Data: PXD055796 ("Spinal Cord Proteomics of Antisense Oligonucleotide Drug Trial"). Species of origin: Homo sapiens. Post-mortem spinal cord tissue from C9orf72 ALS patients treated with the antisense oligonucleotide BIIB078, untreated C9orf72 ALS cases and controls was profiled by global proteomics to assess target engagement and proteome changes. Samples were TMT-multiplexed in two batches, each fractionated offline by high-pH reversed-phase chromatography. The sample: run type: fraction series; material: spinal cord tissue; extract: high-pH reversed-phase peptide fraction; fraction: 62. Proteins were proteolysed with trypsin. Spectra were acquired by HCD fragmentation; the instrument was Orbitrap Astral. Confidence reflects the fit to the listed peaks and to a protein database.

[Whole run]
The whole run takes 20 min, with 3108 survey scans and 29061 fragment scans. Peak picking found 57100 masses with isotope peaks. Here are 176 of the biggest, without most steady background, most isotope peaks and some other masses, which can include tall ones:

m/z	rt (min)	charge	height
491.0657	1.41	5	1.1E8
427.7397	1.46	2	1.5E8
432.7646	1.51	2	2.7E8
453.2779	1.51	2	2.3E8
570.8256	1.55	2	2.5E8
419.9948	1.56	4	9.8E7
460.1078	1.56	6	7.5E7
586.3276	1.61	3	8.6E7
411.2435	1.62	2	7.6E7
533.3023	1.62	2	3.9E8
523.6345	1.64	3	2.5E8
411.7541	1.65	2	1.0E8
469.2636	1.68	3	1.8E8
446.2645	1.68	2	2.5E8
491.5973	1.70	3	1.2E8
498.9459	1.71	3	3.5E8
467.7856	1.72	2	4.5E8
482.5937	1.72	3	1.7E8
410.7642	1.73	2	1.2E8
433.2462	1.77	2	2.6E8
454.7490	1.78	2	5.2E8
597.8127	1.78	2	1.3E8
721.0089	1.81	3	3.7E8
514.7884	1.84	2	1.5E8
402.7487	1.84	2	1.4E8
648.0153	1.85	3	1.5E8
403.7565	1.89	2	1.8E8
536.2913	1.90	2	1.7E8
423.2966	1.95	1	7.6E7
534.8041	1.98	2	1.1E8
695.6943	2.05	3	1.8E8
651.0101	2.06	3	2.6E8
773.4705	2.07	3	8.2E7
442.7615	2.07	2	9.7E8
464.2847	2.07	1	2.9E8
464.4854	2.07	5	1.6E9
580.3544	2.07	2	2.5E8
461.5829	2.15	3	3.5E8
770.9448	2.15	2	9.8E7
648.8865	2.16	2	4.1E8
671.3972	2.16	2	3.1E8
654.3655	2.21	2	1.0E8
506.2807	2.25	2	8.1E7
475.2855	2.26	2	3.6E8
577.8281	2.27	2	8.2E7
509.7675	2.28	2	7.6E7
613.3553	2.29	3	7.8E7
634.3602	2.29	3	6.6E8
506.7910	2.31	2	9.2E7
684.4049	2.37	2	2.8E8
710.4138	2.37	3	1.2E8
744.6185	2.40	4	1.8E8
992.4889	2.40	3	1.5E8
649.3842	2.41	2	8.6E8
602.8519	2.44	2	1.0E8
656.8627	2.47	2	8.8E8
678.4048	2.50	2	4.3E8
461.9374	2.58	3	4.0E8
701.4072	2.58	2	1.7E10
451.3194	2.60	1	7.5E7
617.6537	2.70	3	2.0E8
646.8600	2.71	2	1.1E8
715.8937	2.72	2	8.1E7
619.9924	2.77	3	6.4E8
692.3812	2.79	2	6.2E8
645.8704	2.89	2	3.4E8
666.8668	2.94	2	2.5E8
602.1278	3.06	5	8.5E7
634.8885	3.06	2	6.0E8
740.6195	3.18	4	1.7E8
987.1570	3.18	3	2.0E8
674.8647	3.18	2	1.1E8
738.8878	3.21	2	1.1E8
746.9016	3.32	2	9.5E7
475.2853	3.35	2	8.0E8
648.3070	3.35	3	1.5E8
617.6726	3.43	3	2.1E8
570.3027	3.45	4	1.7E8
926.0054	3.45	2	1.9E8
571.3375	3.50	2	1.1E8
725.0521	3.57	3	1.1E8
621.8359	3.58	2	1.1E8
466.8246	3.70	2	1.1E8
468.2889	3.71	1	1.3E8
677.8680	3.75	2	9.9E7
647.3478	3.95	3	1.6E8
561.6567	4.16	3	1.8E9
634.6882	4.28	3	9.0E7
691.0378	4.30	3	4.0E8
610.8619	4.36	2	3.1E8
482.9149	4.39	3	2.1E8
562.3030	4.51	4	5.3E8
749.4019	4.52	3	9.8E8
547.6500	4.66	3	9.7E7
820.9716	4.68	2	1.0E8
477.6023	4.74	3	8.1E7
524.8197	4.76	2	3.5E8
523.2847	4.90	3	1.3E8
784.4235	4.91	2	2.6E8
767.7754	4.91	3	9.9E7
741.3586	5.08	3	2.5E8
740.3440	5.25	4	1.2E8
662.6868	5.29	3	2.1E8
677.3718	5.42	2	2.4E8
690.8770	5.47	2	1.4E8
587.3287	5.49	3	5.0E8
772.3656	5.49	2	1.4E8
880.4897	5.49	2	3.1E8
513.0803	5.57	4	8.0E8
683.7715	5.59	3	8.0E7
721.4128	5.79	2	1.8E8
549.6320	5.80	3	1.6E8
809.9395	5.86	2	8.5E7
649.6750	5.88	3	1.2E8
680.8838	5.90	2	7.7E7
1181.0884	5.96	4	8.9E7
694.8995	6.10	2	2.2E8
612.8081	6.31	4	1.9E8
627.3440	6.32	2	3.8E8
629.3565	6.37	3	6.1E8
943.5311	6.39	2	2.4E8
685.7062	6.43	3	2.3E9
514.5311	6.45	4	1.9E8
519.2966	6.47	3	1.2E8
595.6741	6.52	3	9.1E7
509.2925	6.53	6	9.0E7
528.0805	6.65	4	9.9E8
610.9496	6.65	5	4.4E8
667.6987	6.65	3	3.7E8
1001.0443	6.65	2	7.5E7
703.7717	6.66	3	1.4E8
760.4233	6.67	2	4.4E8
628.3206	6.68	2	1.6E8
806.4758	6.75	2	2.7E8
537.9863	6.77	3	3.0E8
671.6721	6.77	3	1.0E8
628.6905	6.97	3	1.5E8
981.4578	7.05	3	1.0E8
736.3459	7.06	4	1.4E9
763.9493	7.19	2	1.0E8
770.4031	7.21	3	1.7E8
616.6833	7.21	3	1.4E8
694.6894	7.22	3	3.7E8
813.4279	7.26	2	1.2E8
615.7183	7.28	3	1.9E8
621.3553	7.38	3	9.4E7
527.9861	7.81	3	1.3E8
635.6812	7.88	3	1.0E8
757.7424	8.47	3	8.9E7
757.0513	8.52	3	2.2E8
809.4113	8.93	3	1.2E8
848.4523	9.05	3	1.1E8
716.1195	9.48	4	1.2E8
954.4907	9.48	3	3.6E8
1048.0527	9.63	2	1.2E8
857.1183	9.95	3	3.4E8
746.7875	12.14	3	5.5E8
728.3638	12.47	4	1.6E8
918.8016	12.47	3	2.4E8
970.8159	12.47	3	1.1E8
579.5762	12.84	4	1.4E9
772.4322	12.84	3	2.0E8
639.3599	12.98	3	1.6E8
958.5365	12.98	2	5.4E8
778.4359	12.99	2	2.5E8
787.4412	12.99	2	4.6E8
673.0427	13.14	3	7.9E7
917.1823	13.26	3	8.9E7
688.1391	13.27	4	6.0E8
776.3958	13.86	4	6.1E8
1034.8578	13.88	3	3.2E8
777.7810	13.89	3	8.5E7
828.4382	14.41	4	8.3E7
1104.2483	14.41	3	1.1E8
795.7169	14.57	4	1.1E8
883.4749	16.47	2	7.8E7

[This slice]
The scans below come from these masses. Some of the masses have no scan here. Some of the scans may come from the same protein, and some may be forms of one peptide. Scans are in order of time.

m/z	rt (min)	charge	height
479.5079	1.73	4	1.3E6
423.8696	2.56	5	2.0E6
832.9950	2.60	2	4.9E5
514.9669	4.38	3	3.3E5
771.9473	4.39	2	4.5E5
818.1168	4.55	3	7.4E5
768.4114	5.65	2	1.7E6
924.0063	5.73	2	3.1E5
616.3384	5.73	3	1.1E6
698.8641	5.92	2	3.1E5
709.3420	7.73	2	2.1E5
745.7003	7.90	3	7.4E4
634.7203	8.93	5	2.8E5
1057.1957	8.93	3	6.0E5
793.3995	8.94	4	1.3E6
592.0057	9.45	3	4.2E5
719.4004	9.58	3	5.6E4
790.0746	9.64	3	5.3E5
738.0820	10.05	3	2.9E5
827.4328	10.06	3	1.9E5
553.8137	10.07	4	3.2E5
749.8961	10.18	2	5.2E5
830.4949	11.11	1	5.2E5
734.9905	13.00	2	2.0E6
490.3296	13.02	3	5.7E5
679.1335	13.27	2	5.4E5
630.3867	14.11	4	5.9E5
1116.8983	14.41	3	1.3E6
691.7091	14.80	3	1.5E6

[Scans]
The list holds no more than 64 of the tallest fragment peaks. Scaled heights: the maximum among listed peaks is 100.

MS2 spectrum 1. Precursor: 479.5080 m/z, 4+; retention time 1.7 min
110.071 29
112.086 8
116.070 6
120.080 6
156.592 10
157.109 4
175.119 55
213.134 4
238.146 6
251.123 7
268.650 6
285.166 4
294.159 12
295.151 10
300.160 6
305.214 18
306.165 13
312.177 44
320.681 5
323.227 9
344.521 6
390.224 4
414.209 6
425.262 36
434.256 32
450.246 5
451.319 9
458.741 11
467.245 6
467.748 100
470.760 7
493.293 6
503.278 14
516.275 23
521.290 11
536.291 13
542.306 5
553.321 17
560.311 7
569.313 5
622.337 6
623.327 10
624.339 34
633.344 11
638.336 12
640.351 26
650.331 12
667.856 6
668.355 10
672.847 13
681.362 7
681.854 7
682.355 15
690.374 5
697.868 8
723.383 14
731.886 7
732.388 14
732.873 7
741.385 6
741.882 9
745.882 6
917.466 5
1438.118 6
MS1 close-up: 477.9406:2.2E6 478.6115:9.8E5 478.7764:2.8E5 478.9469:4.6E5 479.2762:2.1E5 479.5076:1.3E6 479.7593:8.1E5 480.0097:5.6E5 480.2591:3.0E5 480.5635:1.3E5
ID: [+304.2071]-ESEQRPPFSQLHR, 0.99
Marked peaks: 110.071 is immonium H, 112.086 is immonium R-NH3, 120.080 is immonium F, 156.592 is y2^2+, 157.109 is y1-H2O, 175.119 is y1, 213.134 is y3^2+, 268.650 is y4-NH3^2+, 285.166 is int QR, 295.151 is y2-NH3, 305.214 is intact tag, 312.177 is y2, 320.681 is y5^2+, 414.209 is int EQR, 425.262 is y3, 434.256 is b1, 458.741 is b5-H2O^2+, 467.748 is b5^2+, 493.293 is a2, 503.278 is b2-H2O, 516.275 is b6^2+, 521.290 is b2, 536.291 is y4-NH3, 553.321 is y4, 560.311 is y9-H2O^2+, 569.313 is y9^2+, 622.337 is a3, 623.327 is y5-NH3, 624.339 is y10-H2O^2+, 633.344 is y10^2+, 638.336 is b8^2+, 640.351 is y5, 650.331 is b3, 672.847 is b9-H2O^2+, 681.854 is b9^2+, 697.868 is y11^2+, 732.873 is y12-NH3^2+, 741.385 is y12^2+, 741.882 is y12^2+ M+1, 745.882 is b10^2+, 917.466 is b5-NH3

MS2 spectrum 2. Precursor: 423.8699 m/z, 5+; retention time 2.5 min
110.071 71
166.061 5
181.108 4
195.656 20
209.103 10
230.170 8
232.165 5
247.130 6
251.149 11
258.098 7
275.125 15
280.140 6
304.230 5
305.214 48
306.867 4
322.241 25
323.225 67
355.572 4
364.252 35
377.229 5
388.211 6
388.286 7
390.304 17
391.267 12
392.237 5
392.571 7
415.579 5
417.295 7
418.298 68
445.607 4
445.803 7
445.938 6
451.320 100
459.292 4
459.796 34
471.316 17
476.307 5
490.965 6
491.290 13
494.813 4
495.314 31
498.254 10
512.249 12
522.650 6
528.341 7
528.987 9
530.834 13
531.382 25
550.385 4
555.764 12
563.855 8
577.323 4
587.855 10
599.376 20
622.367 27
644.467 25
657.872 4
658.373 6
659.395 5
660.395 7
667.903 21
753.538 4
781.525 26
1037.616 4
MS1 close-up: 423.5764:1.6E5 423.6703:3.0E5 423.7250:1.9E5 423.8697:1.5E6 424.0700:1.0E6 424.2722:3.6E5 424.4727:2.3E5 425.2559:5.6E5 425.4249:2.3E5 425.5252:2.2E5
ID: unidentified

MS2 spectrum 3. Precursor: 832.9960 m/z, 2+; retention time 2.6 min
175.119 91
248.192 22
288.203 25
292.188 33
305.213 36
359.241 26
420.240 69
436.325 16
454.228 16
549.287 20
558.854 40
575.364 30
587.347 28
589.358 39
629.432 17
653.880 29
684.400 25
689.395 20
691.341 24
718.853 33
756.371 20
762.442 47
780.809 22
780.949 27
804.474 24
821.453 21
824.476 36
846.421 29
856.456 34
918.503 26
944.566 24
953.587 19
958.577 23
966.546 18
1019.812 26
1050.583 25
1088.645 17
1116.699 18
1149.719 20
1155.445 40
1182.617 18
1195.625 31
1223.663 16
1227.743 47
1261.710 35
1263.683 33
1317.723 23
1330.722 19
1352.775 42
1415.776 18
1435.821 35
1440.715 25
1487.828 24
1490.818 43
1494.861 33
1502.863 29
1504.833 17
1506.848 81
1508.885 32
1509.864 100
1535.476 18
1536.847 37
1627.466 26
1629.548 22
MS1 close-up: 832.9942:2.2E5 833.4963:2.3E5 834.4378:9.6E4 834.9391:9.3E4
ID: [+304.2071]-DEK[+304.2071]PVEAIR, 0.99
Marked peaks: 175.119 is y1, 288.203 is y2, 305.213 is intact tag, 359.241 is y3, 420.240 is b1, 549.287 is b2, 558.854 is y7^2+, 587.347 is y5, 589.358 is b5^2+, 629.432 is int K[+304.2071]PV, 653.880 is b6^2+, 684.400 is y6, 689.395 is b7^2+, 824.476 is precursor-NH3^2+, 953.587 is a3, 1116.699 is y7, 1227.743 is y8-H2O

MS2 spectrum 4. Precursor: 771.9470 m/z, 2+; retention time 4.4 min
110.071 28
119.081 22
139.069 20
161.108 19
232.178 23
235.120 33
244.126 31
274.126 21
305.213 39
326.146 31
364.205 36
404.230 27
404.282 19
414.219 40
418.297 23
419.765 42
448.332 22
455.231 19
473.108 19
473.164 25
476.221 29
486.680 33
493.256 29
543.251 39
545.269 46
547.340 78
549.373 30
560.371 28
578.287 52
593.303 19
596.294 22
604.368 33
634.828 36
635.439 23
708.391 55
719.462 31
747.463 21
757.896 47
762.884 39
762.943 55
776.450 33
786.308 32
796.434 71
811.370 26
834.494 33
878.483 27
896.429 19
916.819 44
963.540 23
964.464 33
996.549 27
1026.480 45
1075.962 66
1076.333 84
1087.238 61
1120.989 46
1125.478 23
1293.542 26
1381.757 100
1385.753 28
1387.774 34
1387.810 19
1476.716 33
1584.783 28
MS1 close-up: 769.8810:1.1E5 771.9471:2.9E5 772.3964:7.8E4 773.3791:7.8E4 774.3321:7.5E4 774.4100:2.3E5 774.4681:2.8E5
ID: [+304.2071]-LETVSEEK[+304.2071], 0.98
Marked peaks: 305.213 is intact tag, 418.297 is b1, 547.340 is b2, 719.462 is a4, 747.463 is b4, 762.943 is precursor-H2O^2+, 796.434 is y4, 834.494 is b5, 878.483 is y5-NH3, 963.540 is b6, 996.549 is y6

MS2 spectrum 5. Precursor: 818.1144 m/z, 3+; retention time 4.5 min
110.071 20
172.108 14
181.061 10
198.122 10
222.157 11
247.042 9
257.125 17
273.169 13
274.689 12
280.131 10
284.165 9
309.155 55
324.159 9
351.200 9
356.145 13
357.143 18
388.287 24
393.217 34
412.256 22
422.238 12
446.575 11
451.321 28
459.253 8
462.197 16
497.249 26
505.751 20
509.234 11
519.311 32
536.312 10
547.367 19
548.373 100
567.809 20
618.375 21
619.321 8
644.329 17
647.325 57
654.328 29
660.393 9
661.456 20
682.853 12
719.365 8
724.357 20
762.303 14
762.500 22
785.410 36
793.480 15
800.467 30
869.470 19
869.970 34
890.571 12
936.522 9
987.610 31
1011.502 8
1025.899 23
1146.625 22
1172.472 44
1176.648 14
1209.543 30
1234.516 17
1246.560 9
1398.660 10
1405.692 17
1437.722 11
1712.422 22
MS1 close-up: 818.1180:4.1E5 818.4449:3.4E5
ID: [+304.2071]-VN[+0.9840]HEPEPAGGATPGATLPK[+304.2071], 0.98
Marked peaks: 110.071 is immonium H, 257.125 is int AGGA, 274.689 is y2^2+, 356.145 is int EPE, 393.217 is b4^2+, 451.321 is y1, 497.249 is b6-H2O^2+, 509.234 is int PEPAGG, 519.311 is b2, 536.312 is y8-NH3^2+, 548.373 is y2, 647.325 is b10^2+, 661.456 is y3, 682.853 is b11^2+, 724.357 is b12-H2O^2+, 762.500 is y4, 785.410 is b4, 890.571 is y6, 987.610 is y7, 1011.502 is b6

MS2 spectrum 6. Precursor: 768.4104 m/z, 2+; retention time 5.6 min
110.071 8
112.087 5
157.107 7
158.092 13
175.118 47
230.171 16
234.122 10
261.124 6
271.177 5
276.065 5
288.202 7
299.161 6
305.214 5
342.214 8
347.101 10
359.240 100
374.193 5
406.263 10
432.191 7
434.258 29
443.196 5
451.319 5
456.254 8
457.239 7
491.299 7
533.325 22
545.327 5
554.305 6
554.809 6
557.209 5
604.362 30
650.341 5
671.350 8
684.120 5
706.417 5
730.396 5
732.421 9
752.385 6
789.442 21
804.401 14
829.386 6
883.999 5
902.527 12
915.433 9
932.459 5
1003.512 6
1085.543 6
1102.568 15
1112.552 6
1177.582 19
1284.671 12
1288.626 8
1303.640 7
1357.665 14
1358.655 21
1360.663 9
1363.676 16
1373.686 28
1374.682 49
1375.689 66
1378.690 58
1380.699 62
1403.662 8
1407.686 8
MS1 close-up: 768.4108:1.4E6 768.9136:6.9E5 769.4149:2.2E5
ID: [+304.2071]-EVAQGLC[+57.0215]DAIR, 0.99
Marked peaks: 112.087 is immonium R-NH3, 157.107 is y1-H2O, 158.092 is y1-NH3, 175.118 is y1, 271.177 is y2-NH3, 276.065 is int C[+57.0215]D, 288.202 is y2, 305.214 is intact tag, 342.214 is y3-NH3, 347.101 is int C[+57.0215]DA, 359.240 is y3, 374.193 is y6^2+, 406.263 is a1, 434.258 is b1, 456.254 is y4-H2O, 457.239 is y4-NH3, 533.325 is b2, 604.362 is b3, 732.421 is b4, 789.442 is b5, 804.401 is y7, 902.527 is b6, 915.433 is y8-NH3, 932.459 is y8, 1085.543 is y10-NH3, 1102.568 is y10, 1177.582 is b8

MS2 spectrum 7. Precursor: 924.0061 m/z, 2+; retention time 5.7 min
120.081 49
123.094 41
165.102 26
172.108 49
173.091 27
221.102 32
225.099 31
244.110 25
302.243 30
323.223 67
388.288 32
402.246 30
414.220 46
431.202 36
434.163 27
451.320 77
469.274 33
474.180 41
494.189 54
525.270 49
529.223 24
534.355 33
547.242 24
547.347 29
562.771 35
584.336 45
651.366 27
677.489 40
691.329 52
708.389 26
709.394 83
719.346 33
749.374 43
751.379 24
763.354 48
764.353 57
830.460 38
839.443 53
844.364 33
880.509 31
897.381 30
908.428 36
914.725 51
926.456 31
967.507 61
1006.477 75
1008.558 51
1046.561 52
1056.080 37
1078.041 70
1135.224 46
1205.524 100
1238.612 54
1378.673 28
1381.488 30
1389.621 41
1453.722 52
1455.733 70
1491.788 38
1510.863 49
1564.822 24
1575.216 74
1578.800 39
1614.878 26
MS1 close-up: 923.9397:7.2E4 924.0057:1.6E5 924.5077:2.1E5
ID: [+304.2071]-EEIYQLNSDK[+304.2071], 0.90
Marked peaks: 451.320 is y1, 839.443 is b4, 880.509 is y5, 967.507 is b5, 1008.558 is y6, 1378.673 is b9-H2O

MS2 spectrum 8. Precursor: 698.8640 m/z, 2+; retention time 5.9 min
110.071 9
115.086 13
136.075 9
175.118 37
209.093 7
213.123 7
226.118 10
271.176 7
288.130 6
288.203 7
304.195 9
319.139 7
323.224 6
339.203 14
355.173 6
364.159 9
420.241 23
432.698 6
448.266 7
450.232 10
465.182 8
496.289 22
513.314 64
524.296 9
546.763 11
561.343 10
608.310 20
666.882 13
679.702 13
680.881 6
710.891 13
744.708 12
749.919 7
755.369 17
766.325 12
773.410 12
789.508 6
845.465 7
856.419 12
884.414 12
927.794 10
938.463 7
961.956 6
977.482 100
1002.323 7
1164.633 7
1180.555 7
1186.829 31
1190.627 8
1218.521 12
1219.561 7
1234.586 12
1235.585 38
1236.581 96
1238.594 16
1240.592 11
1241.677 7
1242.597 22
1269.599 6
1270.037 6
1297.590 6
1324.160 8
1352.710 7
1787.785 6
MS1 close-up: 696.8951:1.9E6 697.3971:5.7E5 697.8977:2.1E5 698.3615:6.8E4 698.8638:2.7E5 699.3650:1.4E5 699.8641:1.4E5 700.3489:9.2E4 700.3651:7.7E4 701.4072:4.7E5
ID: [+304.2071]-DMGFEPQIR, 0.99
Marked peaks: 175.118 is y1, 271.176 is y2-NH3, 288.203 is y2, 339.203 is int PQI, 420.241 is b1, 465.182 is int MGFE, 496.289 is y4-NH3, 513.314 is y4, 608.310 is b3, 755.369 is b4, 856.419 is a5, 884.414 is b5, 977.482 is y8

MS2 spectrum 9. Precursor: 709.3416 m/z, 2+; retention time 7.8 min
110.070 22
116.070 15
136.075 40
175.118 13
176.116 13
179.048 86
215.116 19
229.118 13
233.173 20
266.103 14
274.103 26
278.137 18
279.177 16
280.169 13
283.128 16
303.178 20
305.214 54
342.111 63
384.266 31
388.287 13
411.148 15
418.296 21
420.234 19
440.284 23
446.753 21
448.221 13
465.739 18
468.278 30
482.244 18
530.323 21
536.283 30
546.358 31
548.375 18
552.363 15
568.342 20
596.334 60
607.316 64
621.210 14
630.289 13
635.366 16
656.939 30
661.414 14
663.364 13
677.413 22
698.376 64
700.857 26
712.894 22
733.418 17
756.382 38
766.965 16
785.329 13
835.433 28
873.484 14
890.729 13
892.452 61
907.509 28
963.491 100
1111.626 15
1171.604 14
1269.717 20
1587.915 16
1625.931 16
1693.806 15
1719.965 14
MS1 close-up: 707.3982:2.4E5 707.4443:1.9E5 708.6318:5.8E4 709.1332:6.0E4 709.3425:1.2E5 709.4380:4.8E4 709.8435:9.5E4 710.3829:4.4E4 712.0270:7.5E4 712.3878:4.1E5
ID: [+304.2071]-C[+57.0215]AALDGAIYC[+57.0215], 0.99
Marked peaks: 136.075 is immonium Y, 179.048 is y1, 305.214 is intact tag, 342.111 is y2, 536.283 is b2, 607.316 is b3, 835.433 is b5, 892.452 is b6, 963.491 is b7

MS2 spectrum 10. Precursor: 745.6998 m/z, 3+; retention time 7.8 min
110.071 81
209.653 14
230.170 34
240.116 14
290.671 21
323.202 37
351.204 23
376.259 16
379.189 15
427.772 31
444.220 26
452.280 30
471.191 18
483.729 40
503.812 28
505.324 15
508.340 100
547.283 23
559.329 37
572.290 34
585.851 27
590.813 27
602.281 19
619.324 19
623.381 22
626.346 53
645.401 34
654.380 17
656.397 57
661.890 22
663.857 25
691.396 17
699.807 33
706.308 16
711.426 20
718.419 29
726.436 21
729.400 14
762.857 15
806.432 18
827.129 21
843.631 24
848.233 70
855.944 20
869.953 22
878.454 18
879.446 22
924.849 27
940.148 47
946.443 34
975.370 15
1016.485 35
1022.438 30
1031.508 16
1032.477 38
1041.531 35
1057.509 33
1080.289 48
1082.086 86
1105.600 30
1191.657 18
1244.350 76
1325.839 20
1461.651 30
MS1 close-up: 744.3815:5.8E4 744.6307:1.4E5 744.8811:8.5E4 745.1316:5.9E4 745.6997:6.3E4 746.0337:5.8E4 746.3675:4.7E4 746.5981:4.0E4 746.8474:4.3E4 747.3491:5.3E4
ID: [+304.2071]-FSSWEDFEEEHGK[+304.2071], 0.90
Marked peaks: 110.071 is immonium H, 323.202 is y3^2+, 452.280 is b1, 508.340 is y2, 626.346 is b3, 645.401 is y3, 1461.651 is b9

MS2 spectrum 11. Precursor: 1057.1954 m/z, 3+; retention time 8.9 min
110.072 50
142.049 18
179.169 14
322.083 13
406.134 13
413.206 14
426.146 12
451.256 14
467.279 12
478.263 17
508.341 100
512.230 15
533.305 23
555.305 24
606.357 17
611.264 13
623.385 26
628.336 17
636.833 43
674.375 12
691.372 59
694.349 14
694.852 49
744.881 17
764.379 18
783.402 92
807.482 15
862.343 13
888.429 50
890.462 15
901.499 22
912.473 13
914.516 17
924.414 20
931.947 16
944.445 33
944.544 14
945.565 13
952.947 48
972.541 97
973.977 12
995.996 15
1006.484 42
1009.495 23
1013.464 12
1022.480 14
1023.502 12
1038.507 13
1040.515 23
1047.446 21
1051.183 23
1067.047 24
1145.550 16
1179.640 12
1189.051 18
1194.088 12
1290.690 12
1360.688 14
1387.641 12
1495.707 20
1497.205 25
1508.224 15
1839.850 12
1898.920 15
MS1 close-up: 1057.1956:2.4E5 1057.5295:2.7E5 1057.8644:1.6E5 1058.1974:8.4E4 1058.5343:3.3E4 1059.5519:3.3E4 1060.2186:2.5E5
ID: [+304.2071]-NASNPLAHYDTTADEILQQC[+57.0215]DGK[+304.2071], 0.99
Marked peaks: 110.072 is immonium H, 508.341 is y2, 555.305 is b8^2+, 636.833 is b9^2+, 691.372 is b4, 694.349 is b10^2+, 744.881 is b11^2+, 783.402 is y4, 888.429 is b14^2+, 901.499 is b6, 944.445 is b15-NH3^2+, 944.544 is a7, 952.947 is b15^2+, 972.541 is b7, 1009.495 is b16^2+, 1022.480 is y6-NH3, 1051.183 is precursor-H2O^3+, 1194.088 is b19^2+

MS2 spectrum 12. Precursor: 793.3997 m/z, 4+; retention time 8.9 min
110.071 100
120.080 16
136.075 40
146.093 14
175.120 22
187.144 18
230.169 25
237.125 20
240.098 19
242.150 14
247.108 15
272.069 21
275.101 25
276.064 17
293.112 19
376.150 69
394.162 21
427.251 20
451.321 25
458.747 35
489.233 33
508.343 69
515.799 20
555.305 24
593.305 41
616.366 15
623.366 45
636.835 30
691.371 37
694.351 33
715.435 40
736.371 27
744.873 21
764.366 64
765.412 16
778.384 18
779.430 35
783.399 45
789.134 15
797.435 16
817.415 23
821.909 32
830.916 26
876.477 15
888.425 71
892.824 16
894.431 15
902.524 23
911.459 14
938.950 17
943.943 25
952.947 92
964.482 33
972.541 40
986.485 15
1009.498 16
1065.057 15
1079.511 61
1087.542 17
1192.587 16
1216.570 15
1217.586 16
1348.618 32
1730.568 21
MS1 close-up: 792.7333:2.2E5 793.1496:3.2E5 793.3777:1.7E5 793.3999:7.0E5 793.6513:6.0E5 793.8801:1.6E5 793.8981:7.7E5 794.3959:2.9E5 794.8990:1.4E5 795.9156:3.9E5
ID: [+304.2071]-NASNPLAHYDTTADEILQQC[+57.0215]DGK[+304.2071] picked at isotope +1, 0.99
Marked peaks: 110.071 is immonium H, 136.075 is immonium Y, 242.150 is int LQ, 276.064 is int C[+57.0215]D, 451.321 is y1, 508.343 is y2, 555.305 is b8^2+, 623.366 is y3, 636.835 is b9^2+, 691.371 is b4, 694.351 is b10^2+, 736.371 is b11-NH3^2+, 744.873 is b11^2+, 783.399 is y4, 821.909 is b13-H2O^2+, 830.916 is b13^2+, 888.425 is b14^2+, 894.431 is y5-NH3, 911.459 is y5, 943.943 is b15-H2O^2+, 952.947 is b15^2+, 972.541 is b7, 1009.498 is b16^2+

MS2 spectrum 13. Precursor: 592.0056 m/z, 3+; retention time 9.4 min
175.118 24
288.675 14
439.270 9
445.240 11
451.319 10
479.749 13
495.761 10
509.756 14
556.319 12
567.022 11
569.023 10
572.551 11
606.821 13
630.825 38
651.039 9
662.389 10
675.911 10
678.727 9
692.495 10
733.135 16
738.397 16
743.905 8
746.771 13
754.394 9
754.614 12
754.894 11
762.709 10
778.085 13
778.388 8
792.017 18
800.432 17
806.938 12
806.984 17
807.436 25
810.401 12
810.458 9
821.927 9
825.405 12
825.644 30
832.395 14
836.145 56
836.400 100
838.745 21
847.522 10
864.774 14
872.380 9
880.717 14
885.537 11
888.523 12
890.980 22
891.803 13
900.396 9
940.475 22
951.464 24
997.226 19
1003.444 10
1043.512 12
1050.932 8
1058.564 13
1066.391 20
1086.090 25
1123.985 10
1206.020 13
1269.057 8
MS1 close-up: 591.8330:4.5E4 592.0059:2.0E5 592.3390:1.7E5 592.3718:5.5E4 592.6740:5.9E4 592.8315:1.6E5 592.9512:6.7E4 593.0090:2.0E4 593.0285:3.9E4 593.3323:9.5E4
ID: [+304.2071]-RDPSEEIEILLR, 0.90
Marked peaks: 175.118 is y1, 288.675 is b2^2+, 445.240 is b5^2+, 509.756 is b6^2+, 630.825 is b8^2+, 743.905 is b10^2+, 885.537 is y7

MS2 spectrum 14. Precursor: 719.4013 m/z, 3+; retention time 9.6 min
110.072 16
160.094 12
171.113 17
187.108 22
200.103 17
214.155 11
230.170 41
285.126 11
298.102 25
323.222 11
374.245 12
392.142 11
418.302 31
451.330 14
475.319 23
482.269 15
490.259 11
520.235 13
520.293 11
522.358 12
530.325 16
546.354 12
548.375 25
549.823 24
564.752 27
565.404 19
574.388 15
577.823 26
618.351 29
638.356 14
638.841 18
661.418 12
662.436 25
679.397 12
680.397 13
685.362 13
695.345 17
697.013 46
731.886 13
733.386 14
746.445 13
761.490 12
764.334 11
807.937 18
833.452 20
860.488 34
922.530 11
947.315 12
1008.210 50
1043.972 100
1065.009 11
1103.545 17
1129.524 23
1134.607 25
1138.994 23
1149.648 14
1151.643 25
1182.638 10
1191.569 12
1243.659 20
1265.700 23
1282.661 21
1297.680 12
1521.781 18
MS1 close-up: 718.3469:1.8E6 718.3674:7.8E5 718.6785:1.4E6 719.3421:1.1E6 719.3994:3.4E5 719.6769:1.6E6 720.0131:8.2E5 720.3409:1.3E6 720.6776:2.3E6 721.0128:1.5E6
ID: [+304.2071]-IQAEISAHELTLEELR, 0.90
Marked peaks: 110.072 is immonium H, 418.302 is b1, 546.354 is b2, 577.823 is b8^2+, 746.445 is b4, 1265.700 is b9-H2O, 1297.680 is y11, 1521.781 is y13-H2O

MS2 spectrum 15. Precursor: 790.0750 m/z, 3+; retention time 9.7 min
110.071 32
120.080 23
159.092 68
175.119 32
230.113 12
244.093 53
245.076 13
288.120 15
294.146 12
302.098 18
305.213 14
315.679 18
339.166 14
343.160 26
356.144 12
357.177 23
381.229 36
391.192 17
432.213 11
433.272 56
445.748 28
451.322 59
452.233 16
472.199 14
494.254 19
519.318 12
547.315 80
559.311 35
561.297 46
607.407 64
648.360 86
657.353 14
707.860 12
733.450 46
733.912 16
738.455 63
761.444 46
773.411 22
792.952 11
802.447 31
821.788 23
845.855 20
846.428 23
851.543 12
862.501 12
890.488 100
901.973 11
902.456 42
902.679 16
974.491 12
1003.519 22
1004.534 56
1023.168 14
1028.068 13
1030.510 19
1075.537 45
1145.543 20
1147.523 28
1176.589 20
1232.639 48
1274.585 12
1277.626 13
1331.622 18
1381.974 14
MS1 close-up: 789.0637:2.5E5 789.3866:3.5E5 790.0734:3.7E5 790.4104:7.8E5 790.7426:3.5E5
ID: [+304.2071]-QNPEEQDEGWLMGVK[+304.2071], 0.99
Marked peaks: 159.092 is immonium W, 302.098 is int DEG, 305.213 is intact tag, 356.144 is int PEE, 433.272 is b1, 451.322 is y1, 519.318 is y6^2+, 547.315 is b2, 607.407 is y3, 738.455 is y4, 773.411 is b4, 851.543 is y5, 902.456 is b5, 1030.510 is b6, 1145.543 is b7, 1274.585 is b8, 1331.622 is b9

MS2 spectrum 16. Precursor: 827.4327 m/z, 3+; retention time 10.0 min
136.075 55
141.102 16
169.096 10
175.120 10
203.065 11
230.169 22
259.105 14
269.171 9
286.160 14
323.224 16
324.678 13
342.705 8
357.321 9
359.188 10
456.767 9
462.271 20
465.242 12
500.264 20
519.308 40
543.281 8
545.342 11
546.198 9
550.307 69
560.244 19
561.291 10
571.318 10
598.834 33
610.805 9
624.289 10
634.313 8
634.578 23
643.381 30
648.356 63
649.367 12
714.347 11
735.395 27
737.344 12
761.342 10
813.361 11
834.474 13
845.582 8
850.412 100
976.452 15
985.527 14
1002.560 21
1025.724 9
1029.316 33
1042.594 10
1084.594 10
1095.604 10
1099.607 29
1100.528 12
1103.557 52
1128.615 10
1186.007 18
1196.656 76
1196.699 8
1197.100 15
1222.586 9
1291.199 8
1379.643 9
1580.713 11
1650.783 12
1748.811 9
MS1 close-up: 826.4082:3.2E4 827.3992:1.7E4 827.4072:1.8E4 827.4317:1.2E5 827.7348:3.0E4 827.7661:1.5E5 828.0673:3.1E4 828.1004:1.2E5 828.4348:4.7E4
ID: [+304.2071]-DVESDLASYPPPAVSSSLVSR, 0.90
Marked peaks: 136.075 is immonium Y, 141.102 is int PA-CO, 169.096 is int PA, 175.120 is y1, 203.065 is int SD, 462.271 is int PPPAV, 519.308 is b2, 550.307 is y11^2+, 598.834 is y12^2+, 648.356 is b3, 735.395 is b4, 834.474 is y8, 850.412 is b5, 985.527 is y10-NH3, 1002.560 is y10, 1099.607 is y11, 1103.557 is b8-H2O, 1196.656 is y12

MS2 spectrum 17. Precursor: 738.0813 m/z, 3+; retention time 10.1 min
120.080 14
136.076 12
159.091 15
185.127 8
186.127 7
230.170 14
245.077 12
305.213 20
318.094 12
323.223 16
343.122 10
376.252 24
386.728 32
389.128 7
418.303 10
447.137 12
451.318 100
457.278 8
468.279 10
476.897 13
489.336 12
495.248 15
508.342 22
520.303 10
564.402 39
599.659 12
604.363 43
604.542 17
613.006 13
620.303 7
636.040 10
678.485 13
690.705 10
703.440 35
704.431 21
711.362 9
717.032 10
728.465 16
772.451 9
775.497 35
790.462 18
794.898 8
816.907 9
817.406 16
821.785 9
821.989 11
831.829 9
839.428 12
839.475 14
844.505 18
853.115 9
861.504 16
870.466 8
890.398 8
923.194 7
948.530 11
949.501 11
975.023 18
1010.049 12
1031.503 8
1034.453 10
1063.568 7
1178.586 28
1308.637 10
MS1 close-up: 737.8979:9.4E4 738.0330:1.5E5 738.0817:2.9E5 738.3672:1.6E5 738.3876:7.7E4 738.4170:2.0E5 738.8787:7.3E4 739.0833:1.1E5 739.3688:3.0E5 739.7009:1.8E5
ID: [+304.2071]-ALDVSASDDEIARLK[+304.2071] picked at isotope +1, 0.90
Marked peaks: 305.213 is intact tag, 318.094 is int SDD, 376.252 is b1, 389.128 is int ASDD, 447.137 is int SDDE, 451.318 is y1, 489.336 is b2, 508.342 is y6-H2O^2+, 564.402 is y2, 604.363 is b3, 703.440 is b4, 772.451 is b5-H2O, 790.462 is b5, 861.504 is b6, 948.530 is b7, 1063.568 is b8, 1178.586 is b9

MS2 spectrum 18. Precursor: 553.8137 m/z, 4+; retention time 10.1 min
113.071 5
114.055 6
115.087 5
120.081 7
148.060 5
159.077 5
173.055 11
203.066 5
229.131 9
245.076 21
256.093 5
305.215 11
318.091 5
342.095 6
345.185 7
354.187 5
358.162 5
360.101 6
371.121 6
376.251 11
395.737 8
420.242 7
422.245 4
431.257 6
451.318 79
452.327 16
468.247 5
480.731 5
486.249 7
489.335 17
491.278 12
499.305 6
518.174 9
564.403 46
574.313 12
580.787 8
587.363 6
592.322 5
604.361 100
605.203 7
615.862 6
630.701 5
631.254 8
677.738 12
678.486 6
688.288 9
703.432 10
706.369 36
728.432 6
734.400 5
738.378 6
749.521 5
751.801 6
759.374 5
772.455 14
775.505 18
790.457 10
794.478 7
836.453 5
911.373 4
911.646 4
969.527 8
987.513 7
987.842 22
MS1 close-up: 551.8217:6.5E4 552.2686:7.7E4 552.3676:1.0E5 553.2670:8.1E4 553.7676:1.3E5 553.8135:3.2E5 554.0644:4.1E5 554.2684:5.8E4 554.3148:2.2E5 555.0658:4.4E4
ID: [+304.2071]-ALDVSASDDEIAR[+0.9840]LK[+304.2071], 0.85
Marked peaks: 159.077 is int SA, 203.066 is int SD, 229.131 is int AR[+0.9840], 245.076 is int DE, 305.215 is intact tag, 318.091 is int SDD, 342.095 is int DDE-H2O, 358.162 is int DEI, 360.101 is int DDE, 376.251 is b1, 422.245 is y8^3+, 451.318 is y1, 489.335 is b2, 564.403 is y2, 604.361 is b3, 703.432 is b4, 772.455 is b5-H2O, 775.505 is y4-NH3, 790.457 is b5

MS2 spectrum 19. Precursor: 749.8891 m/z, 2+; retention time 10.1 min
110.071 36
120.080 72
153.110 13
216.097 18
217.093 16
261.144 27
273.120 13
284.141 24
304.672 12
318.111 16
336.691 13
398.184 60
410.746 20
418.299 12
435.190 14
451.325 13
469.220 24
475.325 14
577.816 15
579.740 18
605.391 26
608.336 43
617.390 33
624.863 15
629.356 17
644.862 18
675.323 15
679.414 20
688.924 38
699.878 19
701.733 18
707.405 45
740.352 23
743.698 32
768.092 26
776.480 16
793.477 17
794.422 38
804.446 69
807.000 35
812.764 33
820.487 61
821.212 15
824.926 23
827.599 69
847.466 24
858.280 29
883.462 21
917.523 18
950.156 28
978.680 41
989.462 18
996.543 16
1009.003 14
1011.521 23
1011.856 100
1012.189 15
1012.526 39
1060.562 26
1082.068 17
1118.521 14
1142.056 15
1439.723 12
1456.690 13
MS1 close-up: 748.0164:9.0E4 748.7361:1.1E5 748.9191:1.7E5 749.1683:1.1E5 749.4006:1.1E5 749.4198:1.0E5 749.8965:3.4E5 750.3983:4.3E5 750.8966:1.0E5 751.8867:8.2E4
ID: [+304.2071]-LEQELFSGGNT, 0.50
Marked peaks: 120.080 is immonium F, 216.097 is y2-H2O, 273.120 is y3-H2O, 418.299 is b1, 435.190 is y5, 804.446 is b4, 917.523 is b5

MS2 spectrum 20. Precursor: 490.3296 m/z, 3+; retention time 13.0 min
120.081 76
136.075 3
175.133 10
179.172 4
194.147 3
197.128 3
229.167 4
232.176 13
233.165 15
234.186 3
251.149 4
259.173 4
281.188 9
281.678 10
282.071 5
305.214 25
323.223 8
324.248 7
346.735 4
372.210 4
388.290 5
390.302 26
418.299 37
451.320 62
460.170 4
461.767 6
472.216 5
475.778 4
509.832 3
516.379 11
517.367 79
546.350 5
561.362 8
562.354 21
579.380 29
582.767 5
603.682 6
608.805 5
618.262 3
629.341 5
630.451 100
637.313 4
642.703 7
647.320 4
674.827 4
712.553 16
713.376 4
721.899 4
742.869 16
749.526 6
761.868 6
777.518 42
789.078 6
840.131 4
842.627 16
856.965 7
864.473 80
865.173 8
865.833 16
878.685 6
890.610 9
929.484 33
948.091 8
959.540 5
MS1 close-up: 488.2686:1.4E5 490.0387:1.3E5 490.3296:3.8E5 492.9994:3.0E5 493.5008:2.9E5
ID: [+304.2071]-IVLFLQK[+304.2071], 0.98
Marked peaks: 120.081 is immonium F, 281.678 is y2-NH3^2+, 305.214 is intact tag, 346.735 is y3^2+, 390.302 is a1, 418.299 is b1, 451.320 is y1, 517.367 is b2, 562.354 is y2-NH3, 579.380 is y2, 630.451 is b3, 749.526 is a4, 777.518 is b4, 890.610 is b5

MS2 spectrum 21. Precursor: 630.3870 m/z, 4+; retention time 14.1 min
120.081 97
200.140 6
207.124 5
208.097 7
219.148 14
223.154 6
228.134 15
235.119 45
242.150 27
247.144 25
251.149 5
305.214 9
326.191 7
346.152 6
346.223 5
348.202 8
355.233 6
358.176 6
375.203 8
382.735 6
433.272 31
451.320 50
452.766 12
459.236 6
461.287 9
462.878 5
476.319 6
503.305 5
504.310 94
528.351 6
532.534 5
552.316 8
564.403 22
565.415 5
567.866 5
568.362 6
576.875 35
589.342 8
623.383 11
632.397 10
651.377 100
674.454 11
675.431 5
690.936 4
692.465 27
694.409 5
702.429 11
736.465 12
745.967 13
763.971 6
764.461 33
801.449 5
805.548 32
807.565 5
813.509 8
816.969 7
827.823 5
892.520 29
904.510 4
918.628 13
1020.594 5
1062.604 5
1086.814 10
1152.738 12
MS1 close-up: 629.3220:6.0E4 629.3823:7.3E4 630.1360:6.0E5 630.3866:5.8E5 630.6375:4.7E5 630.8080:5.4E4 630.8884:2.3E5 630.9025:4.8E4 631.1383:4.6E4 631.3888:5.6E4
ID: [+304.2071]-QAFLQVFVQPHIIQLK[+304.2071] picked at isotope +1, 0.99
Marked peaks: 120.081 is immonium F, 200.140 is int QV-CO, 207.124 is int PH-CO, 219.148 is int VF-CO, 223.154 is int HI-CO, 228.134 is int QV, 235.119 is int PH, 242.150 is int LQ, 247.144 is int VF, 251.149 is int HI, 305.214 is intact tag, 348.202 is int PHI, 355.233 is int IIQ, 375.203 is int QVF, 433.272 is b1, 451.320 is y1, 461.287 is int PHII, 476.319 is a2, 504.310 is b2, 528.351 is y6^2+, 564.403 is y2, 568.362 is y7-NH3^2+, 576.875 is y7^2+, 589.342 is int PHIIQ, 623.383 is a3, 651.377 is b3, 674.454 is y3-H2O, 675.431 is y3-NH3, 692.465 is y3, 702.429 is int PHIIQL, 736.465 is a4, 763.971 is y10^2+, 764.461 is b4, 805.548 is y4, 813.509 is y11^2+, 892.520 is b5, 918.628 is y5, 1152.738 is y7

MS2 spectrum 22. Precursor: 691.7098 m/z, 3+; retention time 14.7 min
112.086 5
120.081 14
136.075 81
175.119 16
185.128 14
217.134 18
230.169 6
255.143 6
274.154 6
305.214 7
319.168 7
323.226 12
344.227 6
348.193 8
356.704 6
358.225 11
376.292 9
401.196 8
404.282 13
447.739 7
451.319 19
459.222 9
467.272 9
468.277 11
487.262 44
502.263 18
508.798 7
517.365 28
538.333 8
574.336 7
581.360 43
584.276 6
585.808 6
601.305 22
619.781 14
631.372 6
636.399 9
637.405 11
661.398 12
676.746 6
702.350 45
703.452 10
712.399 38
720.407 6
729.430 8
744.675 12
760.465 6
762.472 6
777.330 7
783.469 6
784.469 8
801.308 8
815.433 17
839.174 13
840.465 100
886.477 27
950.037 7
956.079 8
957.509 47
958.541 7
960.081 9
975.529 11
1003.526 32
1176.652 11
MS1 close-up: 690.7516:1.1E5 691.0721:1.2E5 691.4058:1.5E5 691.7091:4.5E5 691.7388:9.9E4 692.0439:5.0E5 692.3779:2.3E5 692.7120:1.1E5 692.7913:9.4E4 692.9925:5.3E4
ID: [+304.2071]-YIMQYIAAITNPSQR, 0.99
Marked peaks: 112.086 is immonium R-NH3, 136.075 is immonium Y, 175.119 is y1, 185.128 is int IA, 305.214 is intact tag, 348.193 is int YIA, 468.277 is b1, 487.262 is y4, 581.360 is b2, 584.276 is y5-NH3, 601.305 is y5, 702.350 is y6, 712.399 is b3, 815.433 is y7, 840.465 is b4, 886.477 is y8, 957.509 is y9, 975.529 is a5, 1003.526 is b5

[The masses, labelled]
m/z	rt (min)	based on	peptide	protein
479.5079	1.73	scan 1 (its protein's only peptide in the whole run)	[+304.2071]-ESEQRPPFSQLHR	DDR1 (rests on one peptide)
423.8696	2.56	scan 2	unknown	-
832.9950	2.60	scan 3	[+304.2071]-DEK[+304.2071]PVEAIR	DNAJC3
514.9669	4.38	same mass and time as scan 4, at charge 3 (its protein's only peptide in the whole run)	[+304.2071]-LETVSEEK[+304.2071]	OGFOD2 (rests on one peptide)
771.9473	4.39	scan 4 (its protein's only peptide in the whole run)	[+304.2071]-LETVSEEK[+304.2071]	OGFOD2 (rests on one peptide)
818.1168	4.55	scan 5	[+304.2071]-VN[+0.9840]HEPEPAGGATPGATLPK[+304.2071]	BIN1
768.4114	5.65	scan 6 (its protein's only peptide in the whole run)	[+304.2071]-EVAQGLC[+57.0215]DAIR	SARM1 (rests on one peptide)
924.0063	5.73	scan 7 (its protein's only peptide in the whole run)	[+304.2071]-EEIYQLNSDK[+304.2071]	AMACR (rests on one peptide)
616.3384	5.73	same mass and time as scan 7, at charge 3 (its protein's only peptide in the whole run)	[+304.2071]-EEIYQLNSDK[+304.2071]	AMACR (rests on one peptide)
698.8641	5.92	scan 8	[+304.2071]-DMGFEPQIR	DDX3X (or a close relative)
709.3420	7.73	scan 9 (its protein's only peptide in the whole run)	[+304.2071]-C[+57.0215]AALDGAIYC[+57.0215]	KBTBD11 (rests on one peptide)
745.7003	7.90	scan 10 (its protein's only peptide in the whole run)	[+304.2071]-FSSWEDFEEEHGK[+304.2071]	CHD1 (rests on one peptide)
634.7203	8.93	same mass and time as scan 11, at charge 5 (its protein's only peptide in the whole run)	[+304.2071]-NASNPLAHYDTTADEILQQC[+57.0215]DGK[+304.2071]	CBS (rests on one peptide)
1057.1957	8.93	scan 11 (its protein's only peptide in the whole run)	[+304.2071]-NASNPLAHYDTTADEILQQC[+57.0215]DGK[+304.2071]	CBS (rests on one peptide)
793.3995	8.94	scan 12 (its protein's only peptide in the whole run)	[+304.2071]-NASNPLAHYDTTADEILQQC[+57.0215]DGK[+304.2071] picked at isotope +1	CBS (rests on one peptide)
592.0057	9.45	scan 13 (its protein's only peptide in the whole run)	[+304.2071]-RDPSEEIEILLR	RPS6KA1 (or a close relative) (rests on one peptide)
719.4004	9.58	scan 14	[+304.2071]-IQAEISAHELTLEELR	UTRN
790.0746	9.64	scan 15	[+304.2071]-QNPEEQDEGWLMGVK[+304.2071]	BIN1
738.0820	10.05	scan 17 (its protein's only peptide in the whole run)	[+304.2071]-ALDVSASDDEIARLK[+304.2071] picked at isotope +1	APEH (rests on one peptide)
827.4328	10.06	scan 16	[+304.2071]-DVESDLASYPPPAVSSSLVSR	BSN
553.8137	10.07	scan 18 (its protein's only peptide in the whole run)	[+304.2071]-ALDVSASDDEIAR[+0.9840]LK[+304.2071]	APEH (rests on one peptide)
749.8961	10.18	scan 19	[+304.2071]-LEQELFSGGNT (only a guess)	DDX3X (or a close relative), if the peptide is right
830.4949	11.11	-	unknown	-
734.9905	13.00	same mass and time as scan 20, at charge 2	[+304.2071]-IVLFLQK[+304.2071]	MYO1D
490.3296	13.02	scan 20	[+304.2071]-IVLFLQK[+304.2071]	MYO1D
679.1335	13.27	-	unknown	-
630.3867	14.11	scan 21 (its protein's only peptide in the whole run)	[+304.2071]-QAFLQVFVQPHIIQLK[+304.2071] picked at isotope +1	NCAM2 (rests on one peptide)
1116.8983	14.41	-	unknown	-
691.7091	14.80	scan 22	[+304.2071]-YIMQYIAAITNPSQR	MYO1D

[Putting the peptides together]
- Scans 5 and 15: 2 peptides of Myc box-dependent-interacting protein 1 (BIN1, O00499). These scans cover residues 312-330 and 553-567 of its 593 residues.
- Scans 20 and 22: 2 peptides of Unconventional myosin-Id (MYO1D, O94832). These scans cover residues 114-128 and 701-707 of its 1006 residues.